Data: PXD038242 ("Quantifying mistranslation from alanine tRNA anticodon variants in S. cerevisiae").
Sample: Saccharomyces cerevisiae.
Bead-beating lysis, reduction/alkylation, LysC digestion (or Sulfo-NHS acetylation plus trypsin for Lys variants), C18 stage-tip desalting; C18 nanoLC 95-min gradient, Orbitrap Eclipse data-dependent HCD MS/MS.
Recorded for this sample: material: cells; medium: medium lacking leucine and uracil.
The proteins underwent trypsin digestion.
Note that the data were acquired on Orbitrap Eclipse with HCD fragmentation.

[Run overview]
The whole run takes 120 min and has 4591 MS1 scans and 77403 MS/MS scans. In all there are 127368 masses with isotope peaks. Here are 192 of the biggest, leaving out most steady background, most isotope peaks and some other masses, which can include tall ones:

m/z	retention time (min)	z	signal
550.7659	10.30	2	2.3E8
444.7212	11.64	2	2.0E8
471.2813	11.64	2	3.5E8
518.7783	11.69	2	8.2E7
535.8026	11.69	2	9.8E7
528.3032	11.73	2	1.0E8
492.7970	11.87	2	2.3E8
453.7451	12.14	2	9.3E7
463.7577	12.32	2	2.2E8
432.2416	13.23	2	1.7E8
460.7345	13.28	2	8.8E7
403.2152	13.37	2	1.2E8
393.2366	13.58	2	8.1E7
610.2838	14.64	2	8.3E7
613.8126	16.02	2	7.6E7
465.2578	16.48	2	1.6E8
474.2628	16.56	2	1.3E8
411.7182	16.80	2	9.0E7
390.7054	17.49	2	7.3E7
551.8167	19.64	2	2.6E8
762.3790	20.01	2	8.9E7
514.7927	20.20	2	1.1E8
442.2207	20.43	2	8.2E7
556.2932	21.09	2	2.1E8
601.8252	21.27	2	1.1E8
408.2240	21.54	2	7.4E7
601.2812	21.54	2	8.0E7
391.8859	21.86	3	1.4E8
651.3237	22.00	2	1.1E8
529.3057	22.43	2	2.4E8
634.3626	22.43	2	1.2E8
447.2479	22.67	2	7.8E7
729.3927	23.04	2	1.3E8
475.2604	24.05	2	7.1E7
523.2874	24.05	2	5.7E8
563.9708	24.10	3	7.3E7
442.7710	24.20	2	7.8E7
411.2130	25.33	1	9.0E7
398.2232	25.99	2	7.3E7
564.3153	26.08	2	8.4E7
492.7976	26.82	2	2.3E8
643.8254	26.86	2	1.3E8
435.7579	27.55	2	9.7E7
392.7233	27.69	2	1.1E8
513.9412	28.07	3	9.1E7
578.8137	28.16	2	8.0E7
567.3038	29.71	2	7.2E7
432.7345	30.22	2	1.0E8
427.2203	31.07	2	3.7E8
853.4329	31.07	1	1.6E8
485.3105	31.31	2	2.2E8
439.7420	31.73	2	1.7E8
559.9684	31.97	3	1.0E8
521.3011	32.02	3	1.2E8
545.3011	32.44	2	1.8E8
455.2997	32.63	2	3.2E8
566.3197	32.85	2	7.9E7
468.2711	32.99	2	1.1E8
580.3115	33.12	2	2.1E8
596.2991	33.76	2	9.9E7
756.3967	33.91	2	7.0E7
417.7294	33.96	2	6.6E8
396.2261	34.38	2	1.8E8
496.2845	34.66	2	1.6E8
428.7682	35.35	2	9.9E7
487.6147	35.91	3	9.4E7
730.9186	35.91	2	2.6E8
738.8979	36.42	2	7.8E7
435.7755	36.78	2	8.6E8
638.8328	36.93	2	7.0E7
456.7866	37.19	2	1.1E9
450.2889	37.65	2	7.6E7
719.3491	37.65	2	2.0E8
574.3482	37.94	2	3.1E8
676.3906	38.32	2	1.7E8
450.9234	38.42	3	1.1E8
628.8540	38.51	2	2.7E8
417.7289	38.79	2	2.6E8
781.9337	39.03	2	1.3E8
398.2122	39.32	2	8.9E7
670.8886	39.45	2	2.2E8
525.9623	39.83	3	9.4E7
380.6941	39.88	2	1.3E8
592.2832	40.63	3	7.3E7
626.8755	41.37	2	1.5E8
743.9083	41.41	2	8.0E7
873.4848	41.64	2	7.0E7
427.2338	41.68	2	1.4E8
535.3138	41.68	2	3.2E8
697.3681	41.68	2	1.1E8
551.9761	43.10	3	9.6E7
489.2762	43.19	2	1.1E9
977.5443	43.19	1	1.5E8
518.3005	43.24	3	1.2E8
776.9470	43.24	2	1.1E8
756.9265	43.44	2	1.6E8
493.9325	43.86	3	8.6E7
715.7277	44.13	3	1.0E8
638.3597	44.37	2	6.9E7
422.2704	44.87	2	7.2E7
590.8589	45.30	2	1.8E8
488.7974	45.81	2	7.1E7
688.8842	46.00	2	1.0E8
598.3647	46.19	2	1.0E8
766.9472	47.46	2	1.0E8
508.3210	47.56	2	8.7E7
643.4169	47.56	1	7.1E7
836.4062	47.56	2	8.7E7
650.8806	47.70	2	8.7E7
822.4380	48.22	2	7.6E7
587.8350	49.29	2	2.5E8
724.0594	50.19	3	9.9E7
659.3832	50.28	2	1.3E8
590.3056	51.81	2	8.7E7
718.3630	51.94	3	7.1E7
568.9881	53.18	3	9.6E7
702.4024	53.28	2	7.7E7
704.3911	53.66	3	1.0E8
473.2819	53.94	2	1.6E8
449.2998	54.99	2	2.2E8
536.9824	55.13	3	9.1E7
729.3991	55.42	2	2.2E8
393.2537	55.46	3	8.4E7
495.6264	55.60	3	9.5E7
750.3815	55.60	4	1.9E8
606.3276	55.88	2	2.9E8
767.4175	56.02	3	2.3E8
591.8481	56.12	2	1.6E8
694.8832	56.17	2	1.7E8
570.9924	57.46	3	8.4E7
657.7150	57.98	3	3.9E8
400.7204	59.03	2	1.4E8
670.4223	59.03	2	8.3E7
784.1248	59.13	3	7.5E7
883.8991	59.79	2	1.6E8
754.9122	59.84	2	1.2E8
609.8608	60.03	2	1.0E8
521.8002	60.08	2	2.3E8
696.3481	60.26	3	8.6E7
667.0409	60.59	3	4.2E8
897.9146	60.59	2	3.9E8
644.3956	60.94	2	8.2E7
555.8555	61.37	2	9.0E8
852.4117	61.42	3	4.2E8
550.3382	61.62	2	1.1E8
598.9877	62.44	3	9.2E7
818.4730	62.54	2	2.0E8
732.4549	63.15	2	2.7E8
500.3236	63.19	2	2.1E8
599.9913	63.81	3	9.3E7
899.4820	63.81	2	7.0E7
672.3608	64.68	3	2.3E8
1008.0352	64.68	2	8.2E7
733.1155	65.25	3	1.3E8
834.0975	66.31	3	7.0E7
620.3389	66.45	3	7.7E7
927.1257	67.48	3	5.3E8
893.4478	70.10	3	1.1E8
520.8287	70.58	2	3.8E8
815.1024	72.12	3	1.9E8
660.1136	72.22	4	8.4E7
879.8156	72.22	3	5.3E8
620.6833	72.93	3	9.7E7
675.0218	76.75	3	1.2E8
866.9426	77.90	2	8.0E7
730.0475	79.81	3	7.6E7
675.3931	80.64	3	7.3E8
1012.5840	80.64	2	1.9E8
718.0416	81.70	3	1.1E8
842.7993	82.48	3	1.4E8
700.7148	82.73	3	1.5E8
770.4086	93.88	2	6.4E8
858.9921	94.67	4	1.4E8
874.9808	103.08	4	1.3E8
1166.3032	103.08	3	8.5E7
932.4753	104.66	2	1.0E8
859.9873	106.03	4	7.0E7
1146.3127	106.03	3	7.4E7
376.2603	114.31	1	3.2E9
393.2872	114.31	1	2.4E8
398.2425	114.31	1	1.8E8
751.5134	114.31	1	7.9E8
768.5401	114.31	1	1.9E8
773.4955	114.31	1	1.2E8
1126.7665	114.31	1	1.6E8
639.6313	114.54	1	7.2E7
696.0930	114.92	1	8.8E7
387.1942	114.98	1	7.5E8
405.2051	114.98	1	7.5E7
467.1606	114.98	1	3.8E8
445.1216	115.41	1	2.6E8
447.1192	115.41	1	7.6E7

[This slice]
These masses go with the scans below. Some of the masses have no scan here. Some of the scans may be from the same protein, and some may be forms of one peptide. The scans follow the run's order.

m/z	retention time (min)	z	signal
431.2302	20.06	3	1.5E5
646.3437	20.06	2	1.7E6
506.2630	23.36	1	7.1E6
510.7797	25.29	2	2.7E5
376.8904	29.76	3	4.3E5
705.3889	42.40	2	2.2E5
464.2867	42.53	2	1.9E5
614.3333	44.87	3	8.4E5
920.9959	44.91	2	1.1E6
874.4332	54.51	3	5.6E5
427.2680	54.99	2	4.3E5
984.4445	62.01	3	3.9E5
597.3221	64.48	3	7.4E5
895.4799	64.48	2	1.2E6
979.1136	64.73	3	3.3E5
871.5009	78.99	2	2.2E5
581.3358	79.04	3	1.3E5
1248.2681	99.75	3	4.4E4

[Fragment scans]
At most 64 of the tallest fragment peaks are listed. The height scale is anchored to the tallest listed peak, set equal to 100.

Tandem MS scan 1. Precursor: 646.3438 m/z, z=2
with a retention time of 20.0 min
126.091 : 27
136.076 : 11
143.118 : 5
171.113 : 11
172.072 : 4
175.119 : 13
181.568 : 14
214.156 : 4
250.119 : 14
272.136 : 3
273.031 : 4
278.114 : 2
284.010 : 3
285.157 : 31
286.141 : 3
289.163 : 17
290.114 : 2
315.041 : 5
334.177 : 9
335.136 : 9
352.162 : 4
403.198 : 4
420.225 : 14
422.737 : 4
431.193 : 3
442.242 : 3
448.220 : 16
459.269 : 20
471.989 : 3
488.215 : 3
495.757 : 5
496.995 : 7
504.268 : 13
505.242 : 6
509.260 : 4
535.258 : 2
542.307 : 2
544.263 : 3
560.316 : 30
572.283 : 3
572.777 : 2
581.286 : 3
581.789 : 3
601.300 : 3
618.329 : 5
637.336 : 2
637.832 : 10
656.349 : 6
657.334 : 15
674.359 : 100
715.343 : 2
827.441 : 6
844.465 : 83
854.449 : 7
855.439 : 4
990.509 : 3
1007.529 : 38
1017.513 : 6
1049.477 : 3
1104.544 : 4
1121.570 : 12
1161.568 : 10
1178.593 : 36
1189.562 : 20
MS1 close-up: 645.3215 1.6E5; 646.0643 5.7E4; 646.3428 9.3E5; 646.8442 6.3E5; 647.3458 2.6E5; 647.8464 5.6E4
Top candidate: IGNYK(ac)NTK(ac)NR 90%
Labelled peaks: 126.091: imm. K(ac)-NH3 | 136.076: imm. Y | 143.118: a2+ | 171.113: b2+ | 172.072: int. GN | 175.119: y1+ | 250.119: int. NY-CO | 272.136: y2-NH3+ | 278.114: int. NY | 285.157: b3+ | 289.163: y2+ | 334.177: int. YK(ac) | 335.136: int. GNY | 420.225: a4+ | 422.737: y6++ | 431.193: b4-NH3+ | 442.242: y3-NH3+ | 448.220: b4+ | 459.269: y3+ | 495.757: y7-NH3++ | 504.268: y7++ | 505.242: int. GNYK(ac) | 542.307: y4-H2O+ | 560.316: y4+ | 581.286: y9-NH3++ | 581.789: y9-NH3++ M+1 | 601.300: b5-NH3+ | 618.329: b5+ | 637.336: prec-H2O++ | 637.832: prec-NH3++ | 656.349: y5-H2O+ | 657.334: y5-NH3+ | 674.359: y5+ | 715.343: b6-NH3+ | 827.441: y6-NH3+ | 844.465: y6+ | 990.509: y7-NH3+ | 1007.529: y7+ | 1104.544: y8-NH3+ | 1121.570: y8+ | 1161.568: y9-NH3+ | 1178.593: y9+

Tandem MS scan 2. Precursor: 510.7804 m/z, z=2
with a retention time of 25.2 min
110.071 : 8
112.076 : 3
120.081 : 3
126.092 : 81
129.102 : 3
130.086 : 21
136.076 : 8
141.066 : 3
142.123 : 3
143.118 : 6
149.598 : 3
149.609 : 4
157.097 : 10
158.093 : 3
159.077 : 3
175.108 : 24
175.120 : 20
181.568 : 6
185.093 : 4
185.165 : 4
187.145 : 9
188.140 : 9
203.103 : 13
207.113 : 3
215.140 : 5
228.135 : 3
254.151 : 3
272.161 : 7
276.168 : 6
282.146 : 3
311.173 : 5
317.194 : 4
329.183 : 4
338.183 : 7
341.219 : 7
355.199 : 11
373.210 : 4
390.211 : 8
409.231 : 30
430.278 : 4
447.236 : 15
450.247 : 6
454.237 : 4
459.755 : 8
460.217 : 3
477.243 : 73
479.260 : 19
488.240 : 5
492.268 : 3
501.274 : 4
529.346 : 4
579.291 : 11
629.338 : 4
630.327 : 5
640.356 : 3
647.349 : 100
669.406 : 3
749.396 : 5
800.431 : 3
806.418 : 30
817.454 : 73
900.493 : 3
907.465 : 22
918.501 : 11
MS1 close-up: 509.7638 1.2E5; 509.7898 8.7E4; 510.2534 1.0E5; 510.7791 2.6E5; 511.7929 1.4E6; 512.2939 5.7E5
Top candidate: ITGK(ac)EFQR 99%
Labelled peaks: 120.081: imm. F | 126.092: imm. K(ac)-NH3 | 143.118: imm. K(ac) | 158.093: y1-NH3+ | 175.120: y1+ | 187.145: a2+ | 215.140: b2+ | 254.151: b3-H2O+ | 272.161: b3+ | 450.247: y3+ | 454.237: y7++ | 579.291: y4+ | 749.396: y5+ | 806.418: y6+ | 907.465: y7+

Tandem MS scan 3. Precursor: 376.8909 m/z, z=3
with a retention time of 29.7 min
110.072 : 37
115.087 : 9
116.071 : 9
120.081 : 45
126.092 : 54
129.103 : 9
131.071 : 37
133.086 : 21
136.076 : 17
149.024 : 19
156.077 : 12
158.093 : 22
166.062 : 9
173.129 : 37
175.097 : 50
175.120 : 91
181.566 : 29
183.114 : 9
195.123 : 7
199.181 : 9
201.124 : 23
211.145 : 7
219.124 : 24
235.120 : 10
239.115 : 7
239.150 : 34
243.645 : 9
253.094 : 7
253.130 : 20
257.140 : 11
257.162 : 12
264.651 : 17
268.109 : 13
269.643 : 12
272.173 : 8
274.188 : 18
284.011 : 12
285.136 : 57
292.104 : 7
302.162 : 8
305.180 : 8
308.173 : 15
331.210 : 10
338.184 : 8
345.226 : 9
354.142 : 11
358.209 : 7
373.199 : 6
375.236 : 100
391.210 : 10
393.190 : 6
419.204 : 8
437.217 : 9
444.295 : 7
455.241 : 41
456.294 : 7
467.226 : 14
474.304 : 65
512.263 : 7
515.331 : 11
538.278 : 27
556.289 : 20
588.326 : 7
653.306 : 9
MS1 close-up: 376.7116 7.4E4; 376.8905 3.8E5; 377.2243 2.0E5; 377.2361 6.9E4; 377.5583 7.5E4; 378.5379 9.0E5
Top candidate: FHK(ac)TVVTVR 99%
Labelled peaks: 110.072: imm. H | 120.081: imm. F | 126.092: imm. K(ac)-NH3 | 158.093: y1-NH3+ | 173.129: int. TV-CO | 175.120: y1+ | 183.114: int. TV-H2O | 201.124: int. TV | 257.140: a2+ | 257.162: y2-NH3+ | 269.643: b4-H2O++ | 274.188: y2+ | 285.136: b2+ | 308.173: int. HK(ac) | 358.209: y3-NH3+ | 375.236: y3+ | 455.241: b3+ | 456.294: y4-H2O+ | 474.304: y4+ | 538.278: b4-H2O+ | 556.289: b4+

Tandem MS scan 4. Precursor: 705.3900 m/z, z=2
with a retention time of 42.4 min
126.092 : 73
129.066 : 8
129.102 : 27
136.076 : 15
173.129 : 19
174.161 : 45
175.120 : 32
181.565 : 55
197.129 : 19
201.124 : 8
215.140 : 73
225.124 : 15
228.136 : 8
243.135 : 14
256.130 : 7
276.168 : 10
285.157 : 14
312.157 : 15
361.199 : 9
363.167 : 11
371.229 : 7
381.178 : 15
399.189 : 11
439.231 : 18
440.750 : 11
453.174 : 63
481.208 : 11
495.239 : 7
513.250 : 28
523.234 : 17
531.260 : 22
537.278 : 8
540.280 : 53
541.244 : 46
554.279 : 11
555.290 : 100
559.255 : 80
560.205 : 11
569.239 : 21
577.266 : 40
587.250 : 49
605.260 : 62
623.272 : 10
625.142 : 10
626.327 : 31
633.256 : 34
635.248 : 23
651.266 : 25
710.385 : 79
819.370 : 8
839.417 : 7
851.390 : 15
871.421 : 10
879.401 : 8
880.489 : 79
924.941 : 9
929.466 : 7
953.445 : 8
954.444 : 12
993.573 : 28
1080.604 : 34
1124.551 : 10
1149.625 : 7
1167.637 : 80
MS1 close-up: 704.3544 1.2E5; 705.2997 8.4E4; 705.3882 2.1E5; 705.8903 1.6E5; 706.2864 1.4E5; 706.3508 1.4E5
Top candidate: EISSLK(ac)K(ac)TYTR 90%
Labelled peaks: 126.092: imm. K(ac)-NH3 | 136.076: imm. Y | 175.120: y1+ | 215.140: a2+ | 225.124: b2-H2O+ | 243.135: b2+ | 276.168: y2+ | 312.157: b3-H2O+ | 371.229: int. SLK(ac) | 399.189: b4-H2O+ | 439.231: y3+ | 440.750: y6++ | 540.280: y4+ | 710.385: y5+ | 880.489: y6+ | 993.573: y7+ | 1080.604: y8+ | 1149.625: y9-H2O+ | 1167.637: y9+

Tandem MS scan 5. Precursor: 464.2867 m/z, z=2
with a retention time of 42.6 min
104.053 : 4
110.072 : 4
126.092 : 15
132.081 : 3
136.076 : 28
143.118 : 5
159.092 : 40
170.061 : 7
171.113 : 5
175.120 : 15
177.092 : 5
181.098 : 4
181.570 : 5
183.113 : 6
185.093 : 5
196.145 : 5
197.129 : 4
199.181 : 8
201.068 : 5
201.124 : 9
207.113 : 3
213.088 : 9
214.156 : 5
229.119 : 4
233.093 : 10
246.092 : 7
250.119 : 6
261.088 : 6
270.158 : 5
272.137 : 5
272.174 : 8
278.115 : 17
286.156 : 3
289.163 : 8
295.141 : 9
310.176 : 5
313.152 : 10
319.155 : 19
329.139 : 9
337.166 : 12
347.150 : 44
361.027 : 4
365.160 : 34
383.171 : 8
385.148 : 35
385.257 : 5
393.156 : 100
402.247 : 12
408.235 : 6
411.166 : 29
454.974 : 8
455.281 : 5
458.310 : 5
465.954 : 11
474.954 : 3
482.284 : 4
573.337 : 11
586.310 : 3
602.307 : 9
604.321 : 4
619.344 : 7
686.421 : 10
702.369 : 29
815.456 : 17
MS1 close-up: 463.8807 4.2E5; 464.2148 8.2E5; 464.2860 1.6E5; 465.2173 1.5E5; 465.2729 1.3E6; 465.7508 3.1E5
Top candidate: QIIDLK(ac)R 65%; alternatively anything else 35%
Labelled peaks: 126.092: imm. K(ac)-NH3 | 143.118: imm. K(ac) | 175.120: y1+ | 214.156: a2+ | 455.281: prec-H2O++ | 458.310: y3+ | 573.337: y4+ | 686.421: y5+

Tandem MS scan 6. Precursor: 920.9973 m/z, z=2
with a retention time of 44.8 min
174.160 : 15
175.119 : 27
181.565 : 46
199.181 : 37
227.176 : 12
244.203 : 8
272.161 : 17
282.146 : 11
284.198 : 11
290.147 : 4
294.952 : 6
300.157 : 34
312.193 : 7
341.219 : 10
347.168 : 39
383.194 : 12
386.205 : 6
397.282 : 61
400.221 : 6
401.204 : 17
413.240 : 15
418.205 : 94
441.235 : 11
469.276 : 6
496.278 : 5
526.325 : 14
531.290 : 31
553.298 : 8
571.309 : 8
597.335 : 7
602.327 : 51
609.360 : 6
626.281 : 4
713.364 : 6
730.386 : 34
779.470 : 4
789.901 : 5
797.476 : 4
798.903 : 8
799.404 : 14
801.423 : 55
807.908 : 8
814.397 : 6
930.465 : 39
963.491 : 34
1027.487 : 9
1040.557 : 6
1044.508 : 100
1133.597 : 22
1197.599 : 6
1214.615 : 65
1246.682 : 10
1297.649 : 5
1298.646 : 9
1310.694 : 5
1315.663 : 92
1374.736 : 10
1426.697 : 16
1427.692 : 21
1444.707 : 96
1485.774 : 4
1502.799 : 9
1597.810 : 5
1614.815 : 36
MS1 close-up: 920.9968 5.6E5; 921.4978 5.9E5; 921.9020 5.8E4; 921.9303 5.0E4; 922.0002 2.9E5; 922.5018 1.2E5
Top candidate: IIK(ac)ETK(ac)NEAQAIAGDR 90%
Labelled peaks: 175.119: y1+ | 199.181: a2+ | 227.176: b2+ | 272.161: int. TK(ac) | 282.146: int. K(ac)E-H2O | 284.198: int. IK(ac) | 290.147: y2+ | 300.157: int. K(ac)E | 347.168: y3+ | 383.194: int. K(ac)ET-H2O | 386.205: int. TK(ac)N | 397.282: b3+ | 401.204: int. K(ac)ET | 413.240: int. IK(ac)E | 418.205: y4+ | 526.325: b4+ | 531.290: y5+ | 571.309: int. K(ac)ETK(ac) | 602.327: y6+ | 609.360: b5-H2O+ | 713.364: y7-NH3+ | 730.386: y7+ | 779.470: b6-H2O+ | 797.476: b6+ | 798.903: y14-H2O++ | 799.404: y14-NH3++ | 801.423: y8+ | 807.908: y14++ | 930.465: y9+ | 1027.487: y10-NH3+ | 1040.557: b8+ | 1044.508: y10+ | 1197.599: y11-NH3+ | 1214.615: y11+ | 1297.649: y12-H2O+ | 1298.646: y12-NH3+ | 1310.694: b11+ | 1315.663: y12+ | 1426.697: y13-H2O+ | 1427.692: y13-NH3+ | 1444.707: y13+ | 1614.815: y14+

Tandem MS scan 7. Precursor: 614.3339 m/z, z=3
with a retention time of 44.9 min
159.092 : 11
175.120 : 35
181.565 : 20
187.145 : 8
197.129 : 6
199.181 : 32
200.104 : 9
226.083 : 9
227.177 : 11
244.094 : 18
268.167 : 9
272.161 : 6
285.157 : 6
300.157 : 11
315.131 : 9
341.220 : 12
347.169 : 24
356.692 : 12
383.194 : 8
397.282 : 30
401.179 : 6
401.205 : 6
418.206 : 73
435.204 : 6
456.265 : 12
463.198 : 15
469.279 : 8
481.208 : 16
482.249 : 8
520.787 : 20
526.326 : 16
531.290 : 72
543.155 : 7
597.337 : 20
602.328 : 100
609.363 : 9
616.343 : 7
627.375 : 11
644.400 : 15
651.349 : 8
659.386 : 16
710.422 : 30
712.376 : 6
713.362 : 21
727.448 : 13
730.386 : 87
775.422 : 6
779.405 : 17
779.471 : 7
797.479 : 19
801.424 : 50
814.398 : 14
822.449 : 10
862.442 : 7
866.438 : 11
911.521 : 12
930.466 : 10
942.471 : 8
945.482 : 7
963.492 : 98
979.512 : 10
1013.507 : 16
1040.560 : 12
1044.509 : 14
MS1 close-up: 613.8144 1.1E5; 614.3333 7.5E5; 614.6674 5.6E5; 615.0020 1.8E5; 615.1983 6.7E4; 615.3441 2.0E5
Same neutral mass as scan 6, in a different charge state and at about the same time. The peaks in common include scan 6's y3+, y4+, y5+, y6+, y7+, y8+, y9+ and y10+.
Top candidate: IIK(ac)ETK(ac)NEAQAIAGDR 80%; alternatively anything else 20%
Labelled peaks: 175.120: y1+ | 199.181: a2+ | 200.104: int. AQ | 226.083: int. NE-H2O | 227.177: b2+ | 244.094: int. NE | 272.161: int. TK(ac) | 285.157: int. K(ac)N | 300.157: int. K(ac)E | 315.131: int. NEA | 347.169: y3+ | 356.692: y7-H2O++ | 383.194: int. K(ac)ET-H2O | 397.282: b3+ | 401.179: y4-NH3+ | 401.205: int. K(ac)ET | 418.206: y4+ | 456.265: b7++ | 520.787: b8++ | 526.326: b4+ | 531.290: y5+ | 602.328: y6+ | 609.363: b5-H2O+ | 627.375: b5+ | 712.376: y7-H2O+ | 713.362: y7-NH3+ | 730.386: y7+ | 779.471: b6-H2O+ | 797.479: b6+ | 801.424: y8+ | 911.521: b7+ | 930.466: y9+ | 1040.560: b8+ | 1044.509: y10+

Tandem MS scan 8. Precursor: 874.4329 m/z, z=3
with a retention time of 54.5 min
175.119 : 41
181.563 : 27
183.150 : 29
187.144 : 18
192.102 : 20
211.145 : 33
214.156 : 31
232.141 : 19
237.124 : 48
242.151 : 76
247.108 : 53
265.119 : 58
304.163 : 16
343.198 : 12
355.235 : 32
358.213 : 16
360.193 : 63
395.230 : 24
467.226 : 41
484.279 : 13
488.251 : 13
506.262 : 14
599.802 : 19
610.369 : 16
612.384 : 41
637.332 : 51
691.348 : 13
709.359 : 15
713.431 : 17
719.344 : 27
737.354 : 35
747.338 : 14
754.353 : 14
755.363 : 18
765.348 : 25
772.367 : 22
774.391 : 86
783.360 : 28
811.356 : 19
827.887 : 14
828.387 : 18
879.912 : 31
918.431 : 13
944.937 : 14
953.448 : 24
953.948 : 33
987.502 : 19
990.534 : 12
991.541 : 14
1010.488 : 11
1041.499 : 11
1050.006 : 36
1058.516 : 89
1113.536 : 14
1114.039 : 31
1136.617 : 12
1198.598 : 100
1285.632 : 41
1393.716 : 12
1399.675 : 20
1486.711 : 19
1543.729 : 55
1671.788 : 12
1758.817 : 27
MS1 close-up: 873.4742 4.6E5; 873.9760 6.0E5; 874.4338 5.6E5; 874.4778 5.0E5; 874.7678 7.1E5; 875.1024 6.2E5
Top candidate: YTIQPLFSQGSNSPNNVHK(ac)YER 99%
Labelled peaks: 175.119: y1+ | 183.150: int. PL-CO | 211.145: int. PL | 214.156: int. IQ-CO | 237.124: a2+ | 242.151: int. IQ | 247.108: b2-H2O+ | 265.119: b2+ | 304.163: y2+ | 343.198: int. TIQ | 358.213: int. PLF | 360.193: b3-H2O+ | 467.226: y3+ | 488.251: b4-H2O+ | 506.262: b4+ | 599.802: y9++ | 637.332: y4+ | 772.367: y13++ | 774.391: y5+ | 827.887: y14-NH3++ | 828.387: y14-NH3++ M+1 | 879.912: y15++ | 944.937: y16-NH3++ | 953.448: y16++ | 953.948: y16++ M+1 | 987.502: y7+ | 1050.006: y18-NH3++ | 1058.516: y18++ | 1113.536: y19-H2O++ | 1114.039: y19-NH3++ | 1198.598: y9+ | 1285.632: y10+ | 1399.675: y11+ | 1486.711: y12+ | 1543.729: y13+ | 1671.788: y14+ | 1758.817: y15+

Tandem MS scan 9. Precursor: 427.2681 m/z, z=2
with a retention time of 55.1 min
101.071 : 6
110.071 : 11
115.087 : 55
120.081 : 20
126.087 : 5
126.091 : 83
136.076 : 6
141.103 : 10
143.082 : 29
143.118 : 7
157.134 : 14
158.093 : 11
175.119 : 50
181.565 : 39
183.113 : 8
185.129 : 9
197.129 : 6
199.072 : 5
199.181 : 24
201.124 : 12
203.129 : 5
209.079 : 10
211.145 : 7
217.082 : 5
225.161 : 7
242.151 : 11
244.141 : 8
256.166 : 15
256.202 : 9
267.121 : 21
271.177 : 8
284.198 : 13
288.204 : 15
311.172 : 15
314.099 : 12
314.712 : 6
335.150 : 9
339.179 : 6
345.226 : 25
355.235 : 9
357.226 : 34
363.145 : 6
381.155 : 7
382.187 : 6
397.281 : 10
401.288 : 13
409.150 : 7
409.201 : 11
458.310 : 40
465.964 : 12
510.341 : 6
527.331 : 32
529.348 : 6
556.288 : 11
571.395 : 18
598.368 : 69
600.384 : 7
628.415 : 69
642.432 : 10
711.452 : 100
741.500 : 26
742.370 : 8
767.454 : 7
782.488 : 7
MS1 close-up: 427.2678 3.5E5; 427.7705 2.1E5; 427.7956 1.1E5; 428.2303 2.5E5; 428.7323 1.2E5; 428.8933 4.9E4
Top candidate: NPAIK(ac)IR 90%
Labelled peaks: 126.091: imm. K(ac)-NH3 | 143.118: imm. K(ac) | 158.093: y1-NH3+ | 175.119: y1+ | 271.177: y2-NH3+ | 288.204: y2+ | 458.310: y3+ | 571.395: y4+ | 642.432: y5+

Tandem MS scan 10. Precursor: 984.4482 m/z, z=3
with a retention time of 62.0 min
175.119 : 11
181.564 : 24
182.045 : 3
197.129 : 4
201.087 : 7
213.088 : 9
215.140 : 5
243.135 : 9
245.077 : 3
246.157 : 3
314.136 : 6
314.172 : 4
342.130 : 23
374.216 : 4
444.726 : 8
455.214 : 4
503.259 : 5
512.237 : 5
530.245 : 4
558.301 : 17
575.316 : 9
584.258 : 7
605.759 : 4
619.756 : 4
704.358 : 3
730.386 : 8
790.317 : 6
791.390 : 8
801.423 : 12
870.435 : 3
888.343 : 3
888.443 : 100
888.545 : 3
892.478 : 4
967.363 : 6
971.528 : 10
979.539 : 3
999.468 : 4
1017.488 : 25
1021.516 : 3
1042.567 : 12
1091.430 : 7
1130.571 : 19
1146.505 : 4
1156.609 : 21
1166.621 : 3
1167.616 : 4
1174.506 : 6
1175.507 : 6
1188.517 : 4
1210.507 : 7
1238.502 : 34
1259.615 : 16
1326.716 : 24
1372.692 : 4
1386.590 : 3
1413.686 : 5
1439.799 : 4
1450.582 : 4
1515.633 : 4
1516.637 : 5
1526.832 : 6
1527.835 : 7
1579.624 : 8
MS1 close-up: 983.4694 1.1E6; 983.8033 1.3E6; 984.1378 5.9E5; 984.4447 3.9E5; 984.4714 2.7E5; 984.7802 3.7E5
Top candidate: DM(ox)EK(ac)EDREFPDEIELEPSESAIER 98%
Labelled peaks: 175.119: y1+ | 213.088: int. PD | 215.140: int. EI-CO | 243.135: int. EI | 245.077: int. ED | 314.136: int. EPS | 314.172: int. AIE | 342.130: int. PDE | 444.726: y8++ | 455.214: int. PDEI | 575.316: y5+ | 584.258: int. PDEIE | 619.756: b9++ | 704.358: y6+ | 790.317: b12++ | 791.390: y7+ | 870.435: y8-H2O+ | 888.443: y8+ | 999.468: y9-H2O+ | 1017.488: y9+ | 1091.430: b8+ | 1130.571: y10+ | 1174.506: b9-CH4SO+ | 1175.507: b9-CH4SO+ M+1 | 1210.507: a9+ | 1238.502: b9+ | 1259.615: y11+ | 1372.692: y12+ | 1386.590: b11-CH4SO+ | 1450.582: b11+ | 1515.633: b12-CH4SO+ | 1516.637: b12-CH4SO+ M+1 | 1579.624: b12+

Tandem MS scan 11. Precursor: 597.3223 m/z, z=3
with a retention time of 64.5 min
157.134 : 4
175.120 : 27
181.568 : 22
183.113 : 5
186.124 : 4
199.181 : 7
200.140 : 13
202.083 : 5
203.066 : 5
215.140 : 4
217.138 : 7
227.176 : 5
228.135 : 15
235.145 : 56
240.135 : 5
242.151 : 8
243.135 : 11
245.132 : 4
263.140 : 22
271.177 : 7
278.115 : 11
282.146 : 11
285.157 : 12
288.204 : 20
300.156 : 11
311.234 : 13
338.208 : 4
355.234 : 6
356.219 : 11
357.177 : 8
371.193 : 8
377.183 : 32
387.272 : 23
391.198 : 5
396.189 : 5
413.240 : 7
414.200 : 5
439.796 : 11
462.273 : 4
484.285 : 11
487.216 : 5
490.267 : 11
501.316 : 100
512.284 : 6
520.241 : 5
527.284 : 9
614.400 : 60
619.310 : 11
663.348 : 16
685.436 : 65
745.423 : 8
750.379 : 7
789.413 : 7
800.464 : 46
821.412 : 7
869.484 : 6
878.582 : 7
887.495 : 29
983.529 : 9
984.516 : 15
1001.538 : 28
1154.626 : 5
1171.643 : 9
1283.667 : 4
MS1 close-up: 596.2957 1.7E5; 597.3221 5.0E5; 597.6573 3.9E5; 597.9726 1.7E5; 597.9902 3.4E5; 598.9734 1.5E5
Top candidate: VYNLEK(ac)NSDALNVLR 99%
Labelled peaks: 175.120: y1+ | 200.140: int. NL-CO | 202.083: int. NS | 203.066: int. SD | 215.140: int. LE-CO | 228.135: int. NL | 235.145: a2+ | 243.135: int. LE | 245.132: b2-H2O+ | 263.140: b2+ | 271.177: y2-NH3+ | 278.115: int. YN | 282.146: int. EK(ac)-H2O | 285.157: int. K(ac)N | 288.204: y2+ | 300.156: int. EK(ac) | 357.177: int. NLE | 377.183: b3+ | 387.272: y3+ | 391.198: int. YNL | 396.189: int. EK(ac)N-H2O | 413.240: int. LEK(ac) | 414.200: int. EK(ac)N | 462.273: a4+ | 484.285: y4-NH3+ | 487.216: int. K(ac)NSD | 490.267: b4+ | 501.316: y4+ | 520.241: int. YNLE | 527.284: int. NLEK(ac) | 614.400: y5+ | 619.310: b5+ | 685.436: y6+ | 789.413: b6+ | 800.464: y7+ | 869.484: y8-H2O+ | 887.495: y8+ | 983.529: y9-H2O+ | 984.516: y9-NH3+ | 1001.538: y9+ | 1154.626: y10-NH3+ | 1171.643: y10+ | 1283.667: y11-NH3+

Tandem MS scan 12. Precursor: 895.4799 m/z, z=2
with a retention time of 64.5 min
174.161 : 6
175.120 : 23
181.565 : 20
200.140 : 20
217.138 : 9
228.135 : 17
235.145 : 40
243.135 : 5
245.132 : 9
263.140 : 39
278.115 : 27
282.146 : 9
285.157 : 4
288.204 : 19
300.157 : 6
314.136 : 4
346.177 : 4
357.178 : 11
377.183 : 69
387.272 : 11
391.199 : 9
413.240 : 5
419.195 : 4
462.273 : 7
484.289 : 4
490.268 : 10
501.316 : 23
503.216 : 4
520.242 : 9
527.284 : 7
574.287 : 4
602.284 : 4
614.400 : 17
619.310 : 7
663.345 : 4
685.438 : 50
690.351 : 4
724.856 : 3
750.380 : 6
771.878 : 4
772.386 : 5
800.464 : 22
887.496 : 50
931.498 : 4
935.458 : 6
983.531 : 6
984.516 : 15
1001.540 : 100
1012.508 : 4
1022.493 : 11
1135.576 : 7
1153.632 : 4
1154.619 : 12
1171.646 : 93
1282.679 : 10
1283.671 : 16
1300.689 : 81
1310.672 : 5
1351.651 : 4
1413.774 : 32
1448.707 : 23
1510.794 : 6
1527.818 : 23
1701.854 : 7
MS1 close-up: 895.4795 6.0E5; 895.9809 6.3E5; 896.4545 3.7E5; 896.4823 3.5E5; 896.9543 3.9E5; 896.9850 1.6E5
Same neutral mass as scan 11, at another charge and at about the same time. Recurring here: scan 11's y3+, y4+, y5+, y6+, y7+, y8+, y9+ and y10+.
Top candidate: VYNLEK(ac)NSDALNVLR 99%
Labelled peaks: 175.120: y1+ | 200.140: int. NL-CO | 228.135: int. NL | 235.145: a2+ | 243.135: int. LE | 245.132: b2-H2O+ | 263.140: b2+ | 278.115: int. YN | 282.146: int. EK(ac)-H2O | 285.157: int. K(ac)N | 288.204: y2+ | 300.157: int. EK(ac) | 357.178: int. NLE | 377.183: b3+ | 387.272: y3+ | 391.199: int. YNL | 413.240: int. LEK(ac) | 462.273: a4+ | 484.289: y4-NH3+ | 490.268: b4+ | 501.316: y4+ | 520.242: int. YNLE | 527.284: int. NLEK(ac) | 602.284: b5-NH3+ | 614.400: y5+ | 619.310: b5+ | 685.438: y6+ | 772.386: b6-NH3+ | 800.464: y7+ | 887.496: y8+ | 983.531: y9-H2O+ | 984.516: y9-NH3+ | 1001.540: y9+ | 1153.632: y10-H2O+ | 1154.619: y10-NH3+ | 1171.646: y10+ | 1282.679: y11-H2O+ | 1283.671: y11-NH3+ | 1300.689: y11+ | 1413.774: y12+ | 1510.794: y13-NH3+ | 1527.818: y13+

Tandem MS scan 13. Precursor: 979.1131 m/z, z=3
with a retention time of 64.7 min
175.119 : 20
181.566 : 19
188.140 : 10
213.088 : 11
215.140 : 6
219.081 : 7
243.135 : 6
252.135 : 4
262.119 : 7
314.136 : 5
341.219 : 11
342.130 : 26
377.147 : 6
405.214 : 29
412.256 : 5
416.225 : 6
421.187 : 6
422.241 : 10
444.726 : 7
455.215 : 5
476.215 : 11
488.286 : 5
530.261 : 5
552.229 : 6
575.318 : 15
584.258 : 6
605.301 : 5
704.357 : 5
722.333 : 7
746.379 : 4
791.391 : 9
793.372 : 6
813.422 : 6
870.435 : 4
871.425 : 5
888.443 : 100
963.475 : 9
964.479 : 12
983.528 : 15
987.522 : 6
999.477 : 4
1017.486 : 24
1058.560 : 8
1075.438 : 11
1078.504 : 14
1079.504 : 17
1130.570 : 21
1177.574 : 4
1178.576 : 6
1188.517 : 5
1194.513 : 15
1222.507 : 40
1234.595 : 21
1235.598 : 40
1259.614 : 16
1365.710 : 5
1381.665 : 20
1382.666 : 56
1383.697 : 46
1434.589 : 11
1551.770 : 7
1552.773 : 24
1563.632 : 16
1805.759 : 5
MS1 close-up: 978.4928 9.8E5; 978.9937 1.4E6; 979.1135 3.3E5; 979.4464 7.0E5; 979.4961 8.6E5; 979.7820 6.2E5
Compared with scan 10, this peptide measures about 16.01 Da lighter. Recurring here: scan 10's y5+, y6+, y7+, y8+, y8++, y9+, y10+ and y11+. Shifted by that mass: that scan's b8+ to 1075.438, b9+ to 1222.507, b11+ to 1434.589, b12+ to 1563.632.
Top candidate: DMEK(ac)EDREFPDEIELEPSESAIER 98%
Labelled peaks: 175.119: y1+ | 219.081: a2+ | 314.136: int. EPS | 342.130: int. PDE | 444.726: y8++ | 455.215: int. PDEI | 488.286: y4+ | 575.318: y5+ | 584.258: int. PDEIE | 704.357: y6+ | 791.391: y7+ | 870.435: y8-H2O+ | 871.425: y8-NH3+ | 888.443: y8+ | 999.477: y9-H2O+ | 1017.486: y9+ | 1075.438: b8+ | 1130.570: y10+ | 1194.513: a9+ | 1222.507: b9+ | 1259.614: y11+ | 1434.589: b11+ | 1563.632: b12+ | 1805.759: b14+

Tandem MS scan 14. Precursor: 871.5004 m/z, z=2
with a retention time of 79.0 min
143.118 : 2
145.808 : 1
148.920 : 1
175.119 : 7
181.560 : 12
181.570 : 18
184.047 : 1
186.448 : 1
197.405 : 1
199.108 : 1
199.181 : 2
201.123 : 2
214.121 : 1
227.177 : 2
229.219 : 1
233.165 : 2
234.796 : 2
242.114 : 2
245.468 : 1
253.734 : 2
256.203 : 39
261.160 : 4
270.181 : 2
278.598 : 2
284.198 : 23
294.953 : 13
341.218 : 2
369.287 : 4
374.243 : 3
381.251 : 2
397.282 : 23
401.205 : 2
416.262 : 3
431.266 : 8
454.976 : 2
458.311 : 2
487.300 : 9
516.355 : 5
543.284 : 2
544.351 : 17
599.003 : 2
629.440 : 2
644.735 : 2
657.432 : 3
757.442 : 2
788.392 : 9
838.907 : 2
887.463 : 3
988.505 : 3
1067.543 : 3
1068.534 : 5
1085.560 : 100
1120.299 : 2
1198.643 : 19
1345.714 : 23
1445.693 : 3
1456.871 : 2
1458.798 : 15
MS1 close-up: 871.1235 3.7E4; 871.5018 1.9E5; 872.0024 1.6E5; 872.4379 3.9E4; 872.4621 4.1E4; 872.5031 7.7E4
Top candidate: K(ac)IIFLPTVGEDAIQR 99%
Labelled peaks: 143.118: a1+ | 175.119: y1+ | 199.108: int. PT | 199.181: int. II-CO | 201.123: int. TV | 227.177: int. II | 233.165: int. IF-CO | 256.203: a2+ | 261.160: int. IF | 284.198: b2+ | 369.287: a3+ | 374.243: int. IIF | 397.282: b3+ | 416.262: y3+ | 487.300: y4+ | 516.355: a4+ | 543.284: y10++ | 544.351: b4+ | 629.440: a5+ | 657.432: b5+ | 788.392: y7+ | 887.463: y8+ | 988.505: y9+ | 1067.543: y10-H2O+ | 1068.534: y10-NH3+ | 1085.560: y10+ | 1198.643: y11+ | 1345.714: y12+ | 1458.798: y13+

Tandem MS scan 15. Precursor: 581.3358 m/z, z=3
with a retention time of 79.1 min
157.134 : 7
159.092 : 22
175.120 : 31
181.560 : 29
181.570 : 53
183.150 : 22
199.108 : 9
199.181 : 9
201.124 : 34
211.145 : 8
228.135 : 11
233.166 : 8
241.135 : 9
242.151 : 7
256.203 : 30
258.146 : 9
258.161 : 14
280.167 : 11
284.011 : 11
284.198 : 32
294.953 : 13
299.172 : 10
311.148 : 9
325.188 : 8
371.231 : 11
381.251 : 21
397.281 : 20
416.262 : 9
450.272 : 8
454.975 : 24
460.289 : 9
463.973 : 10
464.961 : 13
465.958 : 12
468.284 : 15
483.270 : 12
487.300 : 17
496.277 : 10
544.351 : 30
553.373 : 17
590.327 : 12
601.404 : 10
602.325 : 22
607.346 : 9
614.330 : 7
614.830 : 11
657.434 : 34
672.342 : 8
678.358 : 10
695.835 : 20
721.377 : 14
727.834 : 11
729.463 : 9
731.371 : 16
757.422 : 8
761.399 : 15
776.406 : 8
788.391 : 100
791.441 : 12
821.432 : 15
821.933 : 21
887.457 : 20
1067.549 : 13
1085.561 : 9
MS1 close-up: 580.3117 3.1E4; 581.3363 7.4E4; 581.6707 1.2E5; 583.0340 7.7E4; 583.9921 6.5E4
Same neutral mass as scan 14, at another charge and at about the same time. Recurring here: scan 14's b4+, b5+, y1+, y3+, y4+, y7+, y8+ and y10+.
Top candidate: K(ac)IIFLPTVGEDAIQR 99%
Labelled peaks: 175.120: y1+ | 256.203: a2+ | 258.146: int. TVG | 284.198: b2+ | 397.281: b3+ | 416.262: y3+ | 487.300: y4+ | 544.351: b4+ | 602.325: y5+ | 657.434: b5+ | 731.371: y6+ | 788.391: y7+ | 887.457: y8+ | 1067.549: y10-H2O+ | 1085.561: y10+

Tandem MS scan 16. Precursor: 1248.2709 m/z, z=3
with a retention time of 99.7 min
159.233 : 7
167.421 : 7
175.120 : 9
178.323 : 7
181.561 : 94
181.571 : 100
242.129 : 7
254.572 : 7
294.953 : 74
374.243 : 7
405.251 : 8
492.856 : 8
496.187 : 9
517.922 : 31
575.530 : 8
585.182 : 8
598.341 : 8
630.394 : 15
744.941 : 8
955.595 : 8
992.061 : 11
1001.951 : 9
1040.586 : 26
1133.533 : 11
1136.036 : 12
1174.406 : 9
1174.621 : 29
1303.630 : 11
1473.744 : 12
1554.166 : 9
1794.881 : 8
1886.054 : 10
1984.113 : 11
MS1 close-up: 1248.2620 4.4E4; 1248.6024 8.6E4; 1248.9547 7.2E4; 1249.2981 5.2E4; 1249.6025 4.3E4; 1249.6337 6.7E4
Top candidate: unidentified

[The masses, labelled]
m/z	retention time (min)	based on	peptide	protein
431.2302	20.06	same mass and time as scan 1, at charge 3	IGNYK(ac)NTK(ac)NR	TSR1
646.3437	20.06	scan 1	IGNYK(ac)NTK(ac)NR	TSR1
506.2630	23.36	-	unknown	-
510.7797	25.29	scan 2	ITGK(ac)EFQR	TFC3
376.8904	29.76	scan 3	FHK(ac)TVVTVR	TSR1
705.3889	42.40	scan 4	EISSLK(ac)K(ac)TYTR	TFC3
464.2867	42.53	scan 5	QIIDLK(ac)R (uncertain)	TFC3, if the peptide is right
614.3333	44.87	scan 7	IIK(ac)ETK(ac)NEAQAIAGDR (uncertain)	TSR1, if the peptide is right
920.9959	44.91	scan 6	IIK(ac)ETK(ac)NEAQAIAGDR	TSR1
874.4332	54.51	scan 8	YTIQPLFSQGSNSPNNVHK(ac)YER	TSR1
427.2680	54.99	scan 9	NPAIK(ac)IR	TFC3
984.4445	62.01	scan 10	DM(ox)EK(ac)EDREFPDEIELEPSESAIER	TSR1
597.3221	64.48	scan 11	VYNLEK(ac)NSDALNVLR	TSR1
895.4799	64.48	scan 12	VYNLEK(ac)NSDALNVLR	TSR1
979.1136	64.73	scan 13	DMEK(ac)EDREFPDEIELEPSESAIER	TSR1
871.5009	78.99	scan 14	K(ac)IIFLPTVGEDAIQR	TFC3
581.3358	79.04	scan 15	K(ac)IIFLPTVGEDAIQR	TFC3
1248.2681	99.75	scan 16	unknown	-

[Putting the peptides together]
- Scans 1, 3, 6, 8, 10, 11, 12 and 13: 6 peptides of Ribosome biogenesis protein TSR1 (TSR1, Q07381). These scans cover residues 226-240, 474-497, 531-556, 623-644 and 710-718 of its 788 residues. Scan 7 may belong here too.
- Scans 2, 4, 9, 14 and 15: 4 peptides of Transcription factor tau 138 kDa subunit (TFC3, P34111). These scans cover residues 248-254, 359-366, 619-633 and 879-889 of its 1160 residues. Scan 5 may belong here too.